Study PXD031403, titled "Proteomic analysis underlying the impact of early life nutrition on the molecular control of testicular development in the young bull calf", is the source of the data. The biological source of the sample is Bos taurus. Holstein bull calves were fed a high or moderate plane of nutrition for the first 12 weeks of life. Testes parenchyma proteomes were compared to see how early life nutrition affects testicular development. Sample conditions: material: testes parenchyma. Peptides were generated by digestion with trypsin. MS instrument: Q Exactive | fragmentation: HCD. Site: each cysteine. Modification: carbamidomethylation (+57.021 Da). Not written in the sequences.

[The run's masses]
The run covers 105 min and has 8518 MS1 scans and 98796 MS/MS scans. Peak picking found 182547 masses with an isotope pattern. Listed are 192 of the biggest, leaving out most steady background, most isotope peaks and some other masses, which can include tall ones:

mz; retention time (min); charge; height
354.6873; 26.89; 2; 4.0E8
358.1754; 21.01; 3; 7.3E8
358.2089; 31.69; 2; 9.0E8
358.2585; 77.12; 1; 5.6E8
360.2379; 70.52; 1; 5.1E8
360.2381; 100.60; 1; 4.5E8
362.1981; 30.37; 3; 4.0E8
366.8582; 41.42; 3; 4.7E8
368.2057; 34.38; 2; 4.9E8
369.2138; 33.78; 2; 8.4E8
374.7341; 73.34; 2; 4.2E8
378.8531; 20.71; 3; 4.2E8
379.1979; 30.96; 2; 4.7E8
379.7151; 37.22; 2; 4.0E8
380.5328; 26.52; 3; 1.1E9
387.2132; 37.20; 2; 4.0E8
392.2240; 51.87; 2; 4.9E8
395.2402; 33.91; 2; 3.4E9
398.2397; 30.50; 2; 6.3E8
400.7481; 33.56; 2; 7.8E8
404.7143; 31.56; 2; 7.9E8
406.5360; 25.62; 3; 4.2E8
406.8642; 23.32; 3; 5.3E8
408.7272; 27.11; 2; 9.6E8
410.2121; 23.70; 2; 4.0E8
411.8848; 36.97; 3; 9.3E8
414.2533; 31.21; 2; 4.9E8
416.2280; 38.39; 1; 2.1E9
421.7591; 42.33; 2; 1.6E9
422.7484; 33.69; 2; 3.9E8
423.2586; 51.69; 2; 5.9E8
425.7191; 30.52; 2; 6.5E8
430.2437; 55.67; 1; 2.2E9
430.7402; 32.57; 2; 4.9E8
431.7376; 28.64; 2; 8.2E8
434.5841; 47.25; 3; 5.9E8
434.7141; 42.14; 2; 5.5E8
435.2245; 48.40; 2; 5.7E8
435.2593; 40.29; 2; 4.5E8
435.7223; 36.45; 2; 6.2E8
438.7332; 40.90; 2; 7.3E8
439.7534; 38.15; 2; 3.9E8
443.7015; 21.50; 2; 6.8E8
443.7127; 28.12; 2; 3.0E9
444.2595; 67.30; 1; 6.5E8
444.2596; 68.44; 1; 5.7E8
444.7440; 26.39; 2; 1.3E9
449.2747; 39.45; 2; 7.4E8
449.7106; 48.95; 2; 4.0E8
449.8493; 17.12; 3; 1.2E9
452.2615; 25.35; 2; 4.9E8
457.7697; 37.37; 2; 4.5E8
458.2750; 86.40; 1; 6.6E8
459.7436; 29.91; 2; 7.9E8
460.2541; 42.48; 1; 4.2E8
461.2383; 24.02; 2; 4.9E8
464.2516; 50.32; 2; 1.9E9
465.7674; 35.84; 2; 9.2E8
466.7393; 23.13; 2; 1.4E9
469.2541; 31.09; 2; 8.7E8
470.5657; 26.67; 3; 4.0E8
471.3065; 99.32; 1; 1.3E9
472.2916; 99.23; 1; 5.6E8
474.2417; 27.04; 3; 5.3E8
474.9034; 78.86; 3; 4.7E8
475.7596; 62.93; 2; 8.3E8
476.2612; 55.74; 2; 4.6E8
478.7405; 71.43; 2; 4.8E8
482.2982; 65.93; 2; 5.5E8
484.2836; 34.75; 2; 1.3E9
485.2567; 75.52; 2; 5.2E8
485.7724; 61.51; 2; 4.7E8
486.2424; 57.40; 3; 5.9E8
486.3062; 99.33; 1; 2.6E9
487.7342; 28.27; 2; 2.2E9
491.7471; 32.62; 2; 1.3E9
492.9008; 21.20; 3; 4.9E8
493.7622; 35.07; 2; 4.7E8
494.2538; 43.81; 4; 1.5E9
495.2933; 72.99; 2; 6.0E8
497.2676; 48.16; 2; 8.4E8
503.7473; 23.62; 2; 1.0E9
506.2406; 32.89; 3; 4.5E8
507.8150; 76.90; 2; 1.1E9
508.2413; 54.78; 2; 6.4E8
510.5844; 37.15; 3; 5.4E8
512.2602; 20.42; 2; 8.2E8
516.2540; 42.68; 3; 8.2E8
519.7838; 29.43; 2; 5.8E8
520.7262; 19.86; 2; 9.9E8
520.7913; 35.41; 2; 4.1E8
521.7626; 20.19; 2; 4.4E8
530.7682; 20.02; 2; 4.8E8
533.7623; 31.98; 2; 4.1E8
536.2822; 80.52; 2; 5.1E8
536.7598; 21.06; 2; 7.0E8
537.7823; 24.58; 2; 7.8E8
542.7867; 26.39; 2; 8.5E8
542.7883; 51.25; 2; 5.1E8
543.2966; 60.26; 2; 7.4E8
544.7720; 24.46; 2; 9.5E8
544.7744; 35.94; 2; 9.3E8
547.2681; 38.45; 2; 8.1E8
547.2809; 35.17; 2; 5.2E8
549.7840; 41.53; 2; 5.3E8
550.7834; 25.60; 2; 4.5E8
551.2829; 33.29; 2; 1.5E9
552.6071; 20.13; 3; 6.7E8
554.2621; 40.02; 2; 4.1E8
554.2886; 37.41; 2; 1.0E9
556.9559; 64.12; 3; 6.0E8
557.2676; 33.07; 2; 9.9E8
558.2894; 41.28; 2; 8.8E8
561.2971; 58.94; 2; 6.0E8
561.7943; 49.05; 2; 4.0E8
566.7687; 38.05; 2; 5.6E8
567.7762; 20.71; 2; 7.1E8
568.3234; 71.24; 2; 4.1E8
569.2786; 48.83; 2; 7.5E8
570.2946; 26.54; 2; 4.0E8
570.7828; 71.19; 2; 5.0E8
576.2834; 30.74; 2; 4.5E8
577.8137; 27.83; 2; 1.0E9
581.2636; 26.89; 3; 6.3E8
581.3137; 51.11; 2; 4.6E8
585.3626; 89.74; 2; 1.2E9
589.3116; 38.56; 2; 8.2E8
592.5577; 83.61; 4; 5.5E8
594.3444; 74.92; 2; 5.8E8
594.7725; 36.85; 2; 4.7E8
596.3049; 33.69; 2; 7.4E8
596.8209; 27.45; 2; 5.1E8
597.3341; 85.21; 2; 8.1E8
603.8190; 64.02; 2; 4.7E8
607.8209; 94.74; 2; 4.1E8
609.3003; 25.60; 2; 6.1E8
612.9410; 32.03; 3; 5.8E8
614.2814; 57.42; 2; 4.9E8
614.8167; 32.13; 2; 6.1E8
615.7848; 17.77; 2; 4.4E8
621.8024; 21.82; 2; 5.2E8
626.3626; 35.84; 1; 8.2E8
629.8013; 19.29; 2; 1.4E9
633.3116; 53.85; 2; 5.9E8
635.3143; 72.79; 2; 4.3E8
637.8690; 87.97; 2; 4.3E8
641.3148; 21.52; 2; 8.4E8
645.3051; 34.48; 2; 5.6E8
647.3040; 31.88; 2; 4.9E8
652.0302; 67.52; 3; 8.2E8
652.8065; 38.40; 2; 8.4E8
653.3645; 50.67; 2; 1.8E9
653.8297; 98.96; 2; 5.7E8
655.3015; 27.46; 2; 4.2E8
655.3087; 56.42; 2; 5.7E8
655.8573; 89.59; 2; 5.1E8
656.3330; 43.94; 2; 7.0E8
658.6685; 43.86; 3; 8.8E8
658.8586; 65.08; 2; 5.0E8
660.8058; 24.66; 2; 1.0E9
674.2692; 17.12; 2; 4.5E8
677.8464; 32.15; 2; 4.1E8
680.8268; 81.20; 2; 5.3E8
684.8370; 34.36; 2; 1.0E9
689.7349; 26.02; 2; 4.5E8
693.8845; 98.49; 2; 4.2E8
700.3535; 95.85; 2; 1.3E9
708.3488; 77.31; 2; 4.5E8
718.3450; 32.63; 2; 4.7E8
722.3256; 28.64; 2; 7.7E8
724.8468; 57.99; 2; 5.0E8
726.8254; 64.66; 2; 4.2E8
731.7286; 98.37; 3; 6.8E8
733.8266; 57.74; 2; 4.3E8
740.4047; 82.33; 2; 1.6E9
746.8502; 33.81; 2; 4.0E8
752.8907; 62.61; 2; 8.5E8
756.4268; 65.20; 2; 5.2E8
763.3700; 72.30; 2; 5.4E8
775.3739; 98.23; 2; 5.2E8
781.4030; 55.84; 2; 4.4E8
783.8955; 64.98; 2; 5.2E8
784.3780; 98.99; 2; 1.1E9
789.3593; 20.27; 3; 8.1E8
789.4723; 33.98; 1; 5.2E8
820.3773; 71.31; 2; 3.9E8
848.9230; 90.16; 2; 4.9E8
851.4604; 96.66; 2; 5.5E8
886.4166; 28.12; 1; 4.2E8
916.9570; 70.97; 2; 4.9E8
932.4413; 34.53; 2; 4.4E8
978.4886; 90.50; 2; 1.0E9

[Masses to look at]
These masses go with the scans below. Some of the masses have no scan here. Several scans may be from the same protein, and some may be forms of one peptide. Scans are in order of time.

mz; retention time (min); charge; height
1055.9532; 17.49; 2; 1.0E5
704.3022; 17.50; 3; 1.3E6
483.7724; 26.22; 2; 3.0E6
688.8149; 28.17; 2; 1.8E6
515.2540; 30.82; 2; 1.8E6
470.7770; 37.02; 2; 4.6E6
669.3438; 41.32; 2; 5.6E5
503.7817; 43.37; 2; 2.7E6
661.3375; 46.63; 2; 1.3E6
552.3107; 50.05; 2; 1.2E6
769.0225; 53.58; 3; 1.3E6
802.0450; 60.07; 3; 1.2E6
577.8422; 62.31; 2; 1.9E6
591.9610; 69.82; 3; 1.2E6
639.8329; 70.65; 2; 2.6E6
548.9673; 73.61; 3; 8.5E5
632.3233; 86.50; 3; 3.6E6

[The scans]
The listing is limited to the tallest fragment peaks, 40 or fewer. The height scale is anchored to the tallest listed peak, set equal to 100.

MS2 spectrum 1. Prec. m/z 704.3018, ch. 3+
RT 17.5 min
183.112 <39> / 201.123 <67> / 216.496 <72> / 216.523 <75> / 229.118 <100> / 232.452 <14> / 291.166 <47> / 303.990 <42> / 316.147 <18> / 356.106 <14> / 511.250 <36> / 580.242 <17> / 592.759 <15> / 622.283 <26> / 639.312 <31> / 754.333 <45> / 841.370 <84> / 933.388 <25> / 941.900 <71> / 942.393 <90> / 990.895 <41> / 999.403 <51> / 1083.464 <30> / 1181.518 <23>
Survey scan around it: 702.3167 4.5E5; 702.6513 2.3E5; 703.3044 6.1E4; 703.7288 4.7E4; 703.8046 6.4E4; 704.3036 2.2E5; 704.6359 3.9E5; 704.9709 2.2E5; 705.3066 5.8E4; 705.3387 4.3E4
Annotated peaks: 201.123 a2; 229.118 b2; 291.166 y3; 316.147 b3; 511.250 y5; 592.759 y12(2+); 622.283 y6-17; 639.312 y6; 754.333 y7; 841.370 y8; 933.388 y19-17(2+); 941.900 y19(2+); 942.393 y19(2+) iso1; 990.895 y20-17(2+); 999.403 y20(2+); 1083.464 y11
Proposed sequence: LDSADNHSSTGGQSDQGYGSK (prob. 0.99)

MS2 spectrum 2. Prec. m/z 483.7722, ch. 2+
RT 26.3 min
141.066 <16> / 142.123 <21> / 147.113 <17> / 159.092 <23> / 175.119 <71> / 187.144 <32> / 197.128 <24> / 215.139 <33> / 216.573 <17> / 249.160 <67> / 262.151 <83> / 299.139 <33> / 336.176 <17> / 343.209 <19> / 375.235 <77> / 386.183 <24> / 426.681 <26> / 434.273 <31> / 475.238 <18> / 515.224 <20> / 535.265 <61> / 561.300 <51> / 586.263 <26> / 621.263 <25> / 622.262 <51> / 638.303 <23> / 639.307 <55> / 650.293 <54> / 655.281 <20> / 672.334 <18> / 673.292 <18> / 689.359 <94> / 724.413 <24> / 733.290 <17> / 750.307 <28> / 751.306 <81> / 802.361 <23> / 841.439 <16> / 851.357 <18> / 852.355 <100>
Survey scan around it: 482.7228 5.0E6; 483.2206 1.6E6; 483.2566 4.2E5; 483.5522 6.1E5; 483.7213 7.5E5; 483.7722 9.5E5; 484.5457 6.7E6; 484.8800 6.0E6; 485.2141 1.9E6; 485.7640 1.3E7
Annotated peaks: 147.113 y1; 215.139 a2; 689.359 b6-17; 724.413 y7
Proposed sequence: IENIHVGGK (prob. 0.90)
Probably co-isolated: TFHEASEDCISR (3+, m/z 484.55): 175.119 y1; 262.151 y2; 375.235 y3; 386.183 b3; 515.224 b4; 535.265 y4; 586.263 b5; 650.293 y5; 673.292 b6

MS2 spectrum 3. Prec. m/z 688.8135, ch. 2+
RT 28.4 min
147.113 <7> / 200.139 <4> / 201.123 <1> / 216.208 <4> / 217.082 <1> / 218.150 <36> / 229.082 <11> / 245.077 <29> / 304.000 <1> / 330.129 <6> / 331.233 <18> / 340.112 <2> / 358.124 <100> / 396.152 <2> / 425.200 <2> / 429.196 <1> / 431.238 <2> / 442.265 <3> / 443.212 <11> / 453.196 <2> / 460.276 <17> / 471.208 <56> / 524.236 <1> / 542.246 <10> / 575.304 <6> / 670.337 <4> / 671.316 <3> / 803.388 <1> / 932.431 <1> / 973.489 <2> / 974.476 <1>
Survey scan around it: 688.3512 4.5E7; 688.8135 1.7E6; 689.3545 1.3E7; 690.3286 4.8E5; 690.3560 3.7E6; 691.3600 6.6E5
Annotated peaks: 147.113 y1; 803.388 y8; 932.431 y9
Proposed sequence: DSLEEGQVDEAGK (prob. 0.90)

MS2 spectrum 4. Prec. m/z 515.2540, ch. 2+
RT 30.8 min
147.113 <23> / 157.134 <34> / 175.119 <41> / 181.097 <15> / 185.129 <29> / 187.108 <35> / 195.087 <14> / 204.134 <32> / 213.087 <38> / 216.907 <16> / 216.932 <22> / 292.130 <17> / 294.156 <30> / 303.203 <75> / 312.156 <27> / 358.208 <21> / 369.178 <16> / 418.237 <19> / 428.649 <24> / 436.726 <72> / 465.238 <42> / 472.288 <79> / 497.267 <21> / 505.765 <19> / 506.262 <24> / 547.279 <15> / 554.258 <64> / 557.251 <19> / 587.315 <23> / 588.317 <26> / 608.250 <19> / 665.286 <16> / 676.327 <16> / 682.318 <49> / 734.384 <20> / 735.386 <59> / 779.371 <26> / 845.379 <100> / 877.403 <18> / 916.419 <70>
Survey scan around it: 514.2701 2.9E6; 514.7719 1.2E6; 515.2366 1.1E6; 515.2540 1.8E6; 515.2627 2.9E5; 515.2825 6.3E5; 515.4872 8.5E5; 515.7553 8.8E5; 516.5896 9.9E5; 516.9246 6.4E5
Annotated peaks: 157.134 a2; 175.119 y1; 185.129 b2; 554.258 y4; 665.286 y5-17; 682.318 y5; 845.379 y6; 916.419 y7
Proposed sequence: IAYQSYER (prob. 0.99)
Probably co-isolated: VGHFDPVTR (2+, m/z 514.27): 294.156 b3; 472.288 y4; 587.315 y5; 734.384 y6

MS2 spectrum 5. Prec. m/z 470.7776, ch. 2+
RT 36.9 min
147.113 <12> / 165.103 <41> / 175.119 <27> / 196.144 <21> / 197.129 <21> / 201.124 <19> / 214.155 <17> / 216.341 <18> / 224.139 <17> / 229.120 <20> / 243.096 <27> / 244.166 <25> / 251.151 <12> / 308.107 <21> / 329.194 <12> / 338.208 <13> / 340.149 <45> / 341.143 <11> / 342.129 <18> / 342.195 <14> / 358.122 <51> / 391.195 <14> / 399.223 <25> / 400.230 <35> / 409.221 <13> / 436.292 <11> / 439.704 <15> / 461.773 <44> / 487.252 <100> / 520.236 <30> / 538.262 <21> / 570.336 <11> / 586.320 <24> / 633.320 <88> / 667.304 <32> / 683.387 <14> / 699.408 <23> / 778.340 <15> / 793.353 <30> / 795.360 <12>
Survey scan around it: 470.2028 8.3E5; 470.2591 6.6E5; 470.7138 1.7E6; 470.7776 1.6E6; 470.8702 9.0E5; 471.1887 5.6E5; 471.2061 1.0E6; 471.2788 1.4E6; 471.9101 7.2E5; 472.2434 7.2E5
Annotated peaks: 147.113 y1; 214.155 a2; 224.139 b2-18; 338.208 b3-17; 341.143 internal-PNE; 436.292 b4-18; 461.773 prec-18(2+); 487.252 y4; 586.320 y5; 699.408 y6
Proposed sequence: QLIVPNEK (prob. 0.99)

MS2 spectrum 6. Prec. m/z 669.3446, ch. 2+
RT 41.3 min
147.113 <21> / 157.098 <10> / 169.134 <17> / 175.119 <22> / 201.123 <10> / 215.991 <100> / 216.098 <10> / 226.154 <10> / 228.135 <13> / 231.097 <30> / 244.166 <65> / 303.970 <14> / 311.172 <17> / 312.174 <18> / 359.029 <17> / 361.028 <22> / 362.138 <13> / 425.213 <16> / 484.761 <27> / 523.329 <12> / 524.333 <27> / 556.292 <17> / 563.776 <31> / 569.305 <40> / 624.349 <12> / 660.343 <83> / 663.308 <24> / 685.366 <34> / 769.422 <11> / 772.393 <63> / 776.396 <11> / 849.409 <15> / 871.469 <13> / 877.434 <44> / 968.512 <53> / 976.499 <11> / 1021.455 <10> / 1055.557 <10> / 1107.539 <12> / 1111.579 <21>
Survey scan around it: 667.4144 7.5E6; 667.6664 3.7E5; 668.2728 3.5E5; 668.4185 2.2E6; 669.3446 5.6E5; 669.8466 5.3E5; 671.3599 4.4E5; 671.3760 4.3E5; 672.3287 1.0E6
Annotated peaks: 175.119 y1; 484.761 y9(2+); 660.343 prec-18(2+); 685.366 y6; 772.393 y7; 871.469 y8; 968.512 y9; 1055.557 y10
Proposed sequence: QGPSPVSPNALDR (prob. 0.99)
Probably co-isolated: TEMVTISDASQR (2+, m/z 669.32): 231.097 b2; 362.138 b3; 663.308 y6; 776.396 y7; 877.434 y8

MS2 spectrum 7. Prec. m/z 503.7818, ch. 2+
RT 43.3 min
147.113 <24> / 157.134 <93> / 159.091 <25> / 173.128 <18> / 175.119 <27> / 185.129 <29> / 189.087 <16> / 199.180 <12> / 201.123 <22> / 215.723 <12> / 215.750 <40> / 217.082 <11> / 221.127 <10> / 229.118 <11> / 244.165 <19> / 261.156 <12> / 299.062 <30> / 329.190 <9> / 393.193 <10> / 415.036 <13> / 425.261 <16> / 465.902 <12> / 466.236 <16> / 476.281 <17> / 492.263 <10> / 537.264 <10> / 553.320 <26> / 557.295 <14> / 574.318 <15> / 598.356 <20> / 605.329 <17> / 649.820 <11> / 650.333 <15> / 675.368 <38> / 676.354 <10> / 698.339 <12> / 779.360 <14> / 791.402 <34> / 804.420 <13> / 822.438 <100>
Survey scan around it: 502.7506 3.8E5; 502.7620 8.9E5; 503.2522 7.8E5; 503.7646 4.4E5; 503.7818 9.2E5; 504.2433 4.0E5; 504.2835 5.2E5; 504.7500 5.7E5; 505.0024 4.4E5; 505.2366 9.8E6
Annotated peaks: 147.113 y1; 157.134 a2; 185.129 b2; 557.295 y5-17; 574.318 y5; 675.368 y6; 804.420 y7-18; 822.438 y7
Proposed sequence: AIFTQEAVK (prob. 0.99)

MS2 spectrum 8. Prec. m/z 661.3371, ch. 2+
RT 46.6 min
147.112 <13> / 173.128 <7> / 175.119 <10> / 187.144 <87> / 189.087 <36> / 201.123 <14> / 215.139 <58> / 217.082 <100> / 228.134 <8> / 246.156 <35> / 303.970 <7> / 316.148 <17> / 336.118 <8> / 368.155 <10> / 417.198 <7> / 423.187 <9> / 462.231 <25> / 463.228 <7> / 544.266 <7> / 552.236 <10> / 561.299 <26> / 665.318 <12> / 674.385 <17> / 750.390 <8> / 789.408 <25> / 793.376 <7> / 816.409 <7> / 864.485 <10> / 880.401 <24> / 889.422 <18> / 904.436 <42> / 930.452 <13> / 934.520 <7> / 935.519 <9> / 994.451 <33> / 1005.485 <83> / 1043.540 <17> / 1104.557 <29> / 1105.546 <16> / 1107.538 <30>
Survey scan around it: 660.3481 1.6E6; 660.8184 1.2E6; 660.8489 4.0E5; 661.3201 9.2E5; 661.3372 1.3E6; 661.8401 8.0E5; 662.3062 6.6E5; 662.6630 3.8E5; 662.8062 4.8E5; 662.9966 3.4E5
Annotated peaks: 147.112 y1; 187.144 a2; 215.139 b2; 423.187 y3; 552.236 y4; 665.318 y5; 793.376 y6; 816.409 y7-64; 880.401 y7; 930.452 y8-64; 994.451 y8; 1043.540 y9-64; 1107.538 y9
Proposed sequence: TLLNSQLEM[+15.9949]EK (prob. 0.99)
Probably co-isolated: SEVTDDLVTDAR (2+, m/z 660.82): 175.119 y1; 217.082 b2; 246.156 y2; 316.148 b3; 417.198 b4; 462.231 y4; 561.299 y5; 674.385 y6; 789.408 y7; 904.436 y8; 1005.485 y9; 1104.557 y10

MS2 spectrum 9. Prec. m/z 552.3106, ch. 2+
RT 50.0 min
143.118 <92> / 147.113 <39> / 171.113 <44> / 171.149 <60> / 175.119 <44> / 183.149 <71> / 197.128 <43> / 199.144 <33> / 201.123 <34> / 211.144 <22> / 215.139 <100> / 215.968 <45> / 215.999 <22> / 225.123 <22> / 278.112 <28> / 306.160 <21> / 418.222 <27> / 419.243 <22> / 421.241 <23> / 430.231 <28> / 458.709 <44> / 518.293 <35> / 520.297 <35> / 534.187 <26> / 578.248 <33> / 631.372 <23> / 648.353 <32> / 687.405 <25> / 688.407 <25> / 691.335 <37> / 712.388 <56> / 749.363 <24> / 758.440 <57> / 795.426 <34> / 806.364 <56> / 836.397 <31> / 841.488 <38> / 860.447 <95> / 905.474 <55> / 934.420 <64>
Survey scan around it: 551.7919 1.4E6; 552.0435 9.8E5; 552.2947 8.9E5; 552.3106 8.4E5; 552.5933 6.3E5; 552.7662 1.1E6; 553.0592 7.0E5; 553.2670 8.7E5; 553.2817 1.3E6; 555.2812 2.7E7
Annotated peaks: 147.113 y1; 171.149 a2; 199.144 b2; 687.405 y6; 758.440 y7; 905.474 y8
Proposed sequence: VVM[+15.9949]AELANLK (prob. 0.90)
Probably co-isolated: AVQDLCGWR (2+, m/z 552.77): 171.113 b2; 175.119 y1; 418.222 y3; 578.248 y4; 691.335 y5; 806.364 y6; 934.420 y7

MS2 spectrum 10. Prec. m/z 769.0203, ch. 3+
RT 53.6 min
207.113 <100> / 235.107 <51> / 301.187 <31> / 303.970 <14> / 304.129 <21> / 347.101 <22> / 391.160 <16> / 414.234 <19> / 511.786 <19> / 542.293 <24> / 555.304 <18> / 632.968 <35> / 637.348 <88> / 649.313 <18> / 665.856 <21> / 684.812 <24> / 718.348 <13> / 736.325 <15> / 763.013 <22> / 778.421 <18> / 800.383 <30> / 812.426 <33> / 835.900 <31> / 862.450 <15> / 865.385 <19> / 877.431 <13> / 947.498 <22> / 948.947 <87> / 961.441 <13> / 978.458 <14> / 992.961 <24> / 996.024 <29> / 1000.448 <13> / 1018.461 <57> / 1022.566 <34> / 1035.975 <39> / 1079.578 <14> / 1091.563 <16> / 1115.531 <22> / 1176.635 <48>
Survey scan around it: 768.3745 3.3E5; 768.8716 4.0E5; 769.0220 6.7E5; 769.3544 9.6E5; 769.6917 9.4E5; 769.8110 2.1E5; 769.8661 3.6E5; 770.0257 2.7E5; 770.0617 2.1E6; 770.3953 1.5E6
Annotated peaks: 207.113 a2; 235.107 b2; 304.129 b3-18; 391.160 b4-18; 649.313 y5; 763.013 prec-18(3+); 800.383 y14(2+); 835.900 y15(2+); 865.385 y7; 948.947 y17(2+); 961.441 y8-17; 978.458 y8; 1035.975 y19(2+); 1115.531 y9
Proposed sequence: SFSSPEAGEGQIHLTDSCVQR (prob. 0.90)

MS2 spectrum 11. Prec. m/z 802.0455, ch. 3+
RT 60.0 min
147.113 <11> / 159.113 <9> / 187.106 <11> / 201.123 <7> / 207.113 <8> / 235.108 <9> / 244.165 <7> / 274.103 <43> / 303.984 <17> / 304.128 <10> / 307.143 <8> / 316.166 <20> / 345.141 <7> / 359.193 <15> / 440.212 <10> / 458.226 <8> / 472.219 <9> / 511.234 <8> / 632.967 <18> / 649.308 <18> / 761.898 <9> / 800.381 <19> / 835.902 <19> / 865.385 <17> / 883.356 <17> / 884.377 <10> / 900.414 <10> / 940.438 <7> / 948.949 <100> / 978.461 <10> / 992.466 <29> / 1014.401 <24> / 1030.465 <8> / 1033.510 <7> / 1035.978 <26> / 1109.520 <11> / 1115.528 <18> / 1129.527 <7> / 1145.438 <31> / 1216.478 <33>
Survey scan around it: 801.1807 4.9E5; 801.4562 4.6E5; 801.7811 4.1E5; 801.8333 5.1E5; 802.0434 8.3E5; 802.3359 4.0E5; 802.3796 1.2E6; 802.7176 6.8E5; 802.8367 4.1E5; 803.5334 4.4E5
Relative to scan 10, the neutral mass is about 99.08 Da heavier. Shared peaks include that scan's y5, y7, y8, y9, y14(2+), y15(2+), y17(2+) and y19(2+).
Annotated peaks: 159.113 a2; 187.106 b2; 207.113 internal-SF-28; 235.108 internal-SF; 316.166 b3-18; 649.308 y5; 800.381 y14(2+); 835.902 y15(2+); 865.385 y7; 900.414 y16(2+); 940.438 y17-17(2+); 948.949 y17(2+); 978.461 y8; 992.466 y18(2+); 1035.978 y19(2+); 1109.520 y20(2+); 1115.528 y9
Proposed sequence: VSFSSPEAGEGQIHLTDSCVQR (prob. 0.99)

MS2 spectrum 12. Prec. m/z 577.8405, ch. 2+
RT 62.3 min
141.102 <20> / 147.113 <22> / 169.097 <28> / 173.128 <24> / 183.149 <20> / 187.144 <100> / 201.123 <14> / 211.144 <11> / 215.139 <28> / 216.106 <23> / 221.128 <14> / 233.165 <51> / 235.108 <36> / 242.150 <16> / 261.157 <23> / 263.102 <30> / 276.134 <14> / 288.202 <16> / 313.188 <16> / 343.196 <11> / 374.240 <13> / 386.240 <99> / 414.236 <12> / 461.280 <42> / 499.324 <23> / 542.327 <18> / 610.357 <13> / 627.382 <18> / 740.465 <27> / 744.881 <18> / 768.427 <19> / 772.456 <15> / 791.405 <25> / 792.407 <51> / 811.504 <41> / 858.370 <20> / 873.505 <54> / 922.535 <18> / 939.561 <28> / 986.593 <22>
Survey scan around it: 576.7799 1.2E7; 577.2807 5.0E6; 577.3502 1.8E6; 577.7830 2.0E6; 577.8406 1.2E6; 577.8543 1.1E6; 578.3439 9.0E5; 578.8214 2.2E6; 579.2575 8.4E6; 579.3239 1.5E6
Annotated peaks: 141.102 a2; 147.113 y1; 169.097 b2; 261.157 y2; 374.240 y3; 542.327 y10(2+); 772.456 y7; 873.505 y8; 986.593 y9
Proposed sequence: APITDIAVINK (prob. 0.99)

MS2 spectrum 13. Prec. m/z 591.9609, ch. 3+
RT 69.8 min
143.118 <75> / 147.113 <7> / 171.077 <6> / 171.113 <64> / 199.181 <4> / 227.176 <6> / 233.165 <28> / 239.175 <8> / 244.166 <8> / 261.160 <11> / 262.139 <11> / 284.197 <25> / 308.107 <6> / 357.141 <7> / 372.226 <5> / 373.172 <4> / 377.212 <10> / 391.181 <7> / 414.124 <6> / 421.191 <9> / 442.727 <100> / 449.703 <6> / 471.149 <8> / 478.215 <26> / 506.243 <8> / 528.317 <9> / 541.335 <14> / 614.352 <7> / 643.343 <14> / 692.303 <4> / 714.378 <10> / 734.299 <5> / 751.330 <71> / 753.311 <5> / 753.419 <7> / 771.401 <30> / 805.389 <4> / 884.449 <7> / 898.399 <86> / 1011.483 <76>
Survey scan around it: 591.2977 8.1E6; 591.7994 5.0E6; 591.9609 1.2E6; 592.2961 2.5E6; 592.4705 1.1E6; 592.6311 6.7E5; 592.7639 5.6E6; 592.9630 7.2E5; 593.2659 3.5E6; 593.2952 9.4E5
Annotated peaks: 147.113 y1; 244.166 y2; 377.212 y7(2+); 541.335 y5; 692.303 b5; 753.419 y7; 805.389 b6
Proposed sequence: YHYLDLSEPDPSLPK (prob. 0.90)
Probably co-isolated: AVLFCLSEDK (2+, m/z 591.30): 171.113 b2; 262.139 y2; 284.197 b3; 391.181 y3; 478.215 y4; 751.330 y6; 898.399 y7; 1011.483 y8

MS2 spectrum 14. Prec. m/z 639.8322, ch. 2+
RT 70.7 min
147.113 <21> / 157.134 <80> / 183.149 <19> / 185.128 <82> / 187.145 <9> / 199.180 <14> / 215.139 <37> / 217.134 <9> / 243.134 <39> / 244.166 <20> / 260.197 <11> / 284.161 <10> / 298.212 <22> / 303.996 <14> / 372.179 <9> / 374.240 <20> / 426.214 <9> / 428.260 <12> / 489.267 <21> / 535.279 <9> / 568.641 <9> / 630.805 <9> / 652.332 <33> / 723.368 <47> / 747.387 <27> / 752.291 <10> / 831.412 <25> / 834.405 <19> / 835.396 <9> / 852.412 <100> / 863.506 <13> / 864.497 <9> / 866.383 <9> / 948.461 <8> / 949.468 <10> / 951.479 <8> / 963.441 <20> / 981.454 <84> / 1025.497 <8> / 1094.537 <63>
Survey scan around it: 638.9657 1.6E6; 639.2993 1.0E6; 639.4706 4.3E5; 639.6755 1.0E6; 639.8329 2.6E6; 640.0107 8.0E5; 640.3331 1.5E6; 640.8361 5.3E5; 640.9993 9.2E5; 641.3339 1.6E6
Annotated peaks: 147.113 y1; 157.134 a2; 185.128 b2; 215.139 internal-LE-28; 243.134 internal-LE; 260.197 y2; 298.212 b3; 372.179 internal-LEE; 374.240 y3; 489.267 y4; 652.332 y5; 723.368 y6; 834.405 y7-18; 852.412 y7; 963.441 y8-18; 981.454 y8; 1094.537 y9
Proposed sequence: ALLEEAYDNLK (prob. 0.99)

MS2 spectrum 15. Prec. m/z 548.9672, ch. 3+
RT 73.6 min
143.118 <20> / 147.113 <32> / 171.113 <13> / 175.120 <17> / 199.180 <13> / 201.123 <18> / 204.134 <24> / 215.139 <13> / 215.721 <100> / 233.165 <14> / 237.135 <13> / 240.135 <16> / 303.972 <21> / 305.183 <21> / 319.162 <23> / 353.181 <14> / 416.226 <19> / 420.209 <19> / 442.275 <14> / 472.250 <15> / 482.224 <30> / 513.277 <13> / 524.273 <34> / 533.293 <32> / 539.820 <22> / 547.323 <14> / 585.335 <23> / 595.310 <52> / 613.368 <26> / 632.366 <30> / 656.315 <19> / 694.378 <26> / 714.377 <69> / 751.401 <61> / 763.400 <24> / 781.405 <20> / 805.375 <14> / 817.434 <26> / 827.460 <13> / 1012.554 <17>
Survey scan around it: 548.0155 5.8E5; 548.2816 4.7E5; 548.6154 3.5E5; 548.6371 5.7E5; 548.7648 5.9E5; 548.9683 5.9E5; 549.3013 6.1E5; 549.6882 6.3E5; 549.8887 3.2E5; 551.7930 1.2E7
Annotated peaks: 147.113 y1; 204.134 y2; 240.135 b2-18; 319.162 y3; 482.224 y4; 524.273 internal-PPLTD; 547.323 b5-18; 595.310 y5; 694.378 y6; 751.401 y7; 763.400 b7-18; 781.405 b7
Proposed sequence: EKPPLTDIGVLYDGK (prob. 0.99)

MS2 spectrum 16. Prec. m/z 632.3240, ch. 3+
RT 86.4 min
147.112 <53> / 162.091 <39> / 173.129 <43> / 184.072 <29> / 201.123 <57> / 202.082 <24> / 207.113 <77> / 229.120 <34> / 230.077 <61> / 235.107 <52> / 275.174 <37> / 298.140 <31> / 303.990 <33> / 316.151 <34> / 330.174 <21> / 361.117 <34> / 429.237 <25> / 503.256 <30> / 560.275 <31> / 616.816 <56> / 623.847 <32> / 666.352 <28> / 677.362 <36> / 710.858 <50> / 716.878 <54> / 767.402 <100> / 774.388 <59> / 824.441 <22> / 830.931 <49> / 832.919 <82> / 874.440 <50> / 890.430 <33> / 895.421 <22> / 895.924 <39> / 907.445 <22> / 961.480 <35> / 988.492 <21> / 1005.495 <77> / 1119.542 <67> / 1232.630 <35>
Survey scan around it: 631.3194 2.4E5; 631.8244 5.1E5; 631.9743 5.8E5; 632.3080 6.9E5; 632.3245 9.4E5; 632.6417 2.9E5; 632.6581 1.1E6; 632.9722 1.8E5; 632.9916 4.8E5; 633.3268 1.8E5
Annotated peaks: 147.112 y1; 173.129 internal-SL-28; 201.123 internal-SL; 207.113 a2; 229.120 internal-LD; 235.107 b2; 298.140 internal-SLD-18; 316.151 internal-SLD; 429.237 internal-LDTV; 503.256 y8(2+); 560.275 y9(2+); 616.816 y10(2+); 666.352 y11(2+); 716.878 y12(2+); 774.388 y13(2+); 830.931 y14(2+); 874.440 y15(2+); 890.430 y7-18; 1005.495 y8; 1119.542 y9; 1232.630 y10
Proposed sequence: FSLDTVINPDDRVFEK (prob. 0.99)

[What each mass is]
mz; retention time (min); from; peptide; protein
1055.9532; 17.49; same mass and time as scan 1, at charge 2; LDSADNHSSTGGQSDQGYGSK; DENND4C
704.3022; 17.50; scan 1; LDSADNHSSTGGQSDQGYGSK; DENND4C
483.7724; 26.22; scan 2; IENIHVGGK; AP3B1
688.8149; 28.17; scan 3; DSLEEGQVDEAGK; TMCC1
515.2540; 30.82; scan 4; IAYQSYER; TMCC1
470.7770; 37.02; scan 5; QLIVPNEK; AP3B1
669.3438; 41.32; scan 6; QGPSPVSPNALDR; DAB2IP
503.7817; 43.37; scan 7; AIFTQEAVK; TMF1
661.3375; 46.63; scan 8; TLLNSQLEM[+15.9949]EK; TMF1
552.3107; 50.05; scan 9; VVM[+15.9949]AELANLK; IFI47
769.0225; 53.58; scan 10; SFSSPEAGEGQIHLTDSCVQR; ISCA2
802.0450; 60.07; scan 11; VSFSSPEAGEGQIHLTDSCVQR; ISCA2
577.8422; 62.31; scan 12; APITDIAVINK; DENND4C
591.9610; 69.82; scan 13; YHYLDLSEPDPSLPK; IFI47
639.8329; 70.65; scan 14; ALLEEAYDNLK; TMF1
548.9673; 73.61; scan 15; EKPPLTDIGVLYDGK; DENND4C
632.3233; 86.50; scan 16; FSLDTVINPDDRVFEK; ISCA2

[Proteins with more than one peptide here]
- Scans 1, 12 and 15: 3 peptides of DENN domain containing 4C (DENND4C, F1N032). These scans cover residues 41-51, 94-108 and 950-970 of its 1949 residues.
- Scans 2 and 5: 2 peptides of AP-3 complex subunit beta-1 (AP3B1, Q32PG1). These scans cover residues 579-586 and 904-912 of its 1084 residues.
- Scans 3 and 4: 2 peptides of Transmembrane and coiled-coil domain family 1 (TMCC1, A0A3Q1LZB1). These scans cover residues 390-402 and 536-543 of its 652 residues.
- Scans 7, 8 and 14: 3 peptides of TATA element modulatory factor 1 (TMF1, F1MUW6). These scans cover residues 475-485, 891-901 and 911-919 of its 1095 residues.
- Scans 9 and 13: 2 peptides of Ig-like domain-containing protein (IFI47, A0A3Q1LYQ3). These scans cover residues 61-70 and 85-99 of its 374 residues.
- Scans 10, 11 and 16: 3 peptides of Iron-sulfur cluster assembly 2 homolog, mitochondrial (ISCA2, Q2TBG7). These scans cover residues 36-57 and 84-99 of its 152 residues.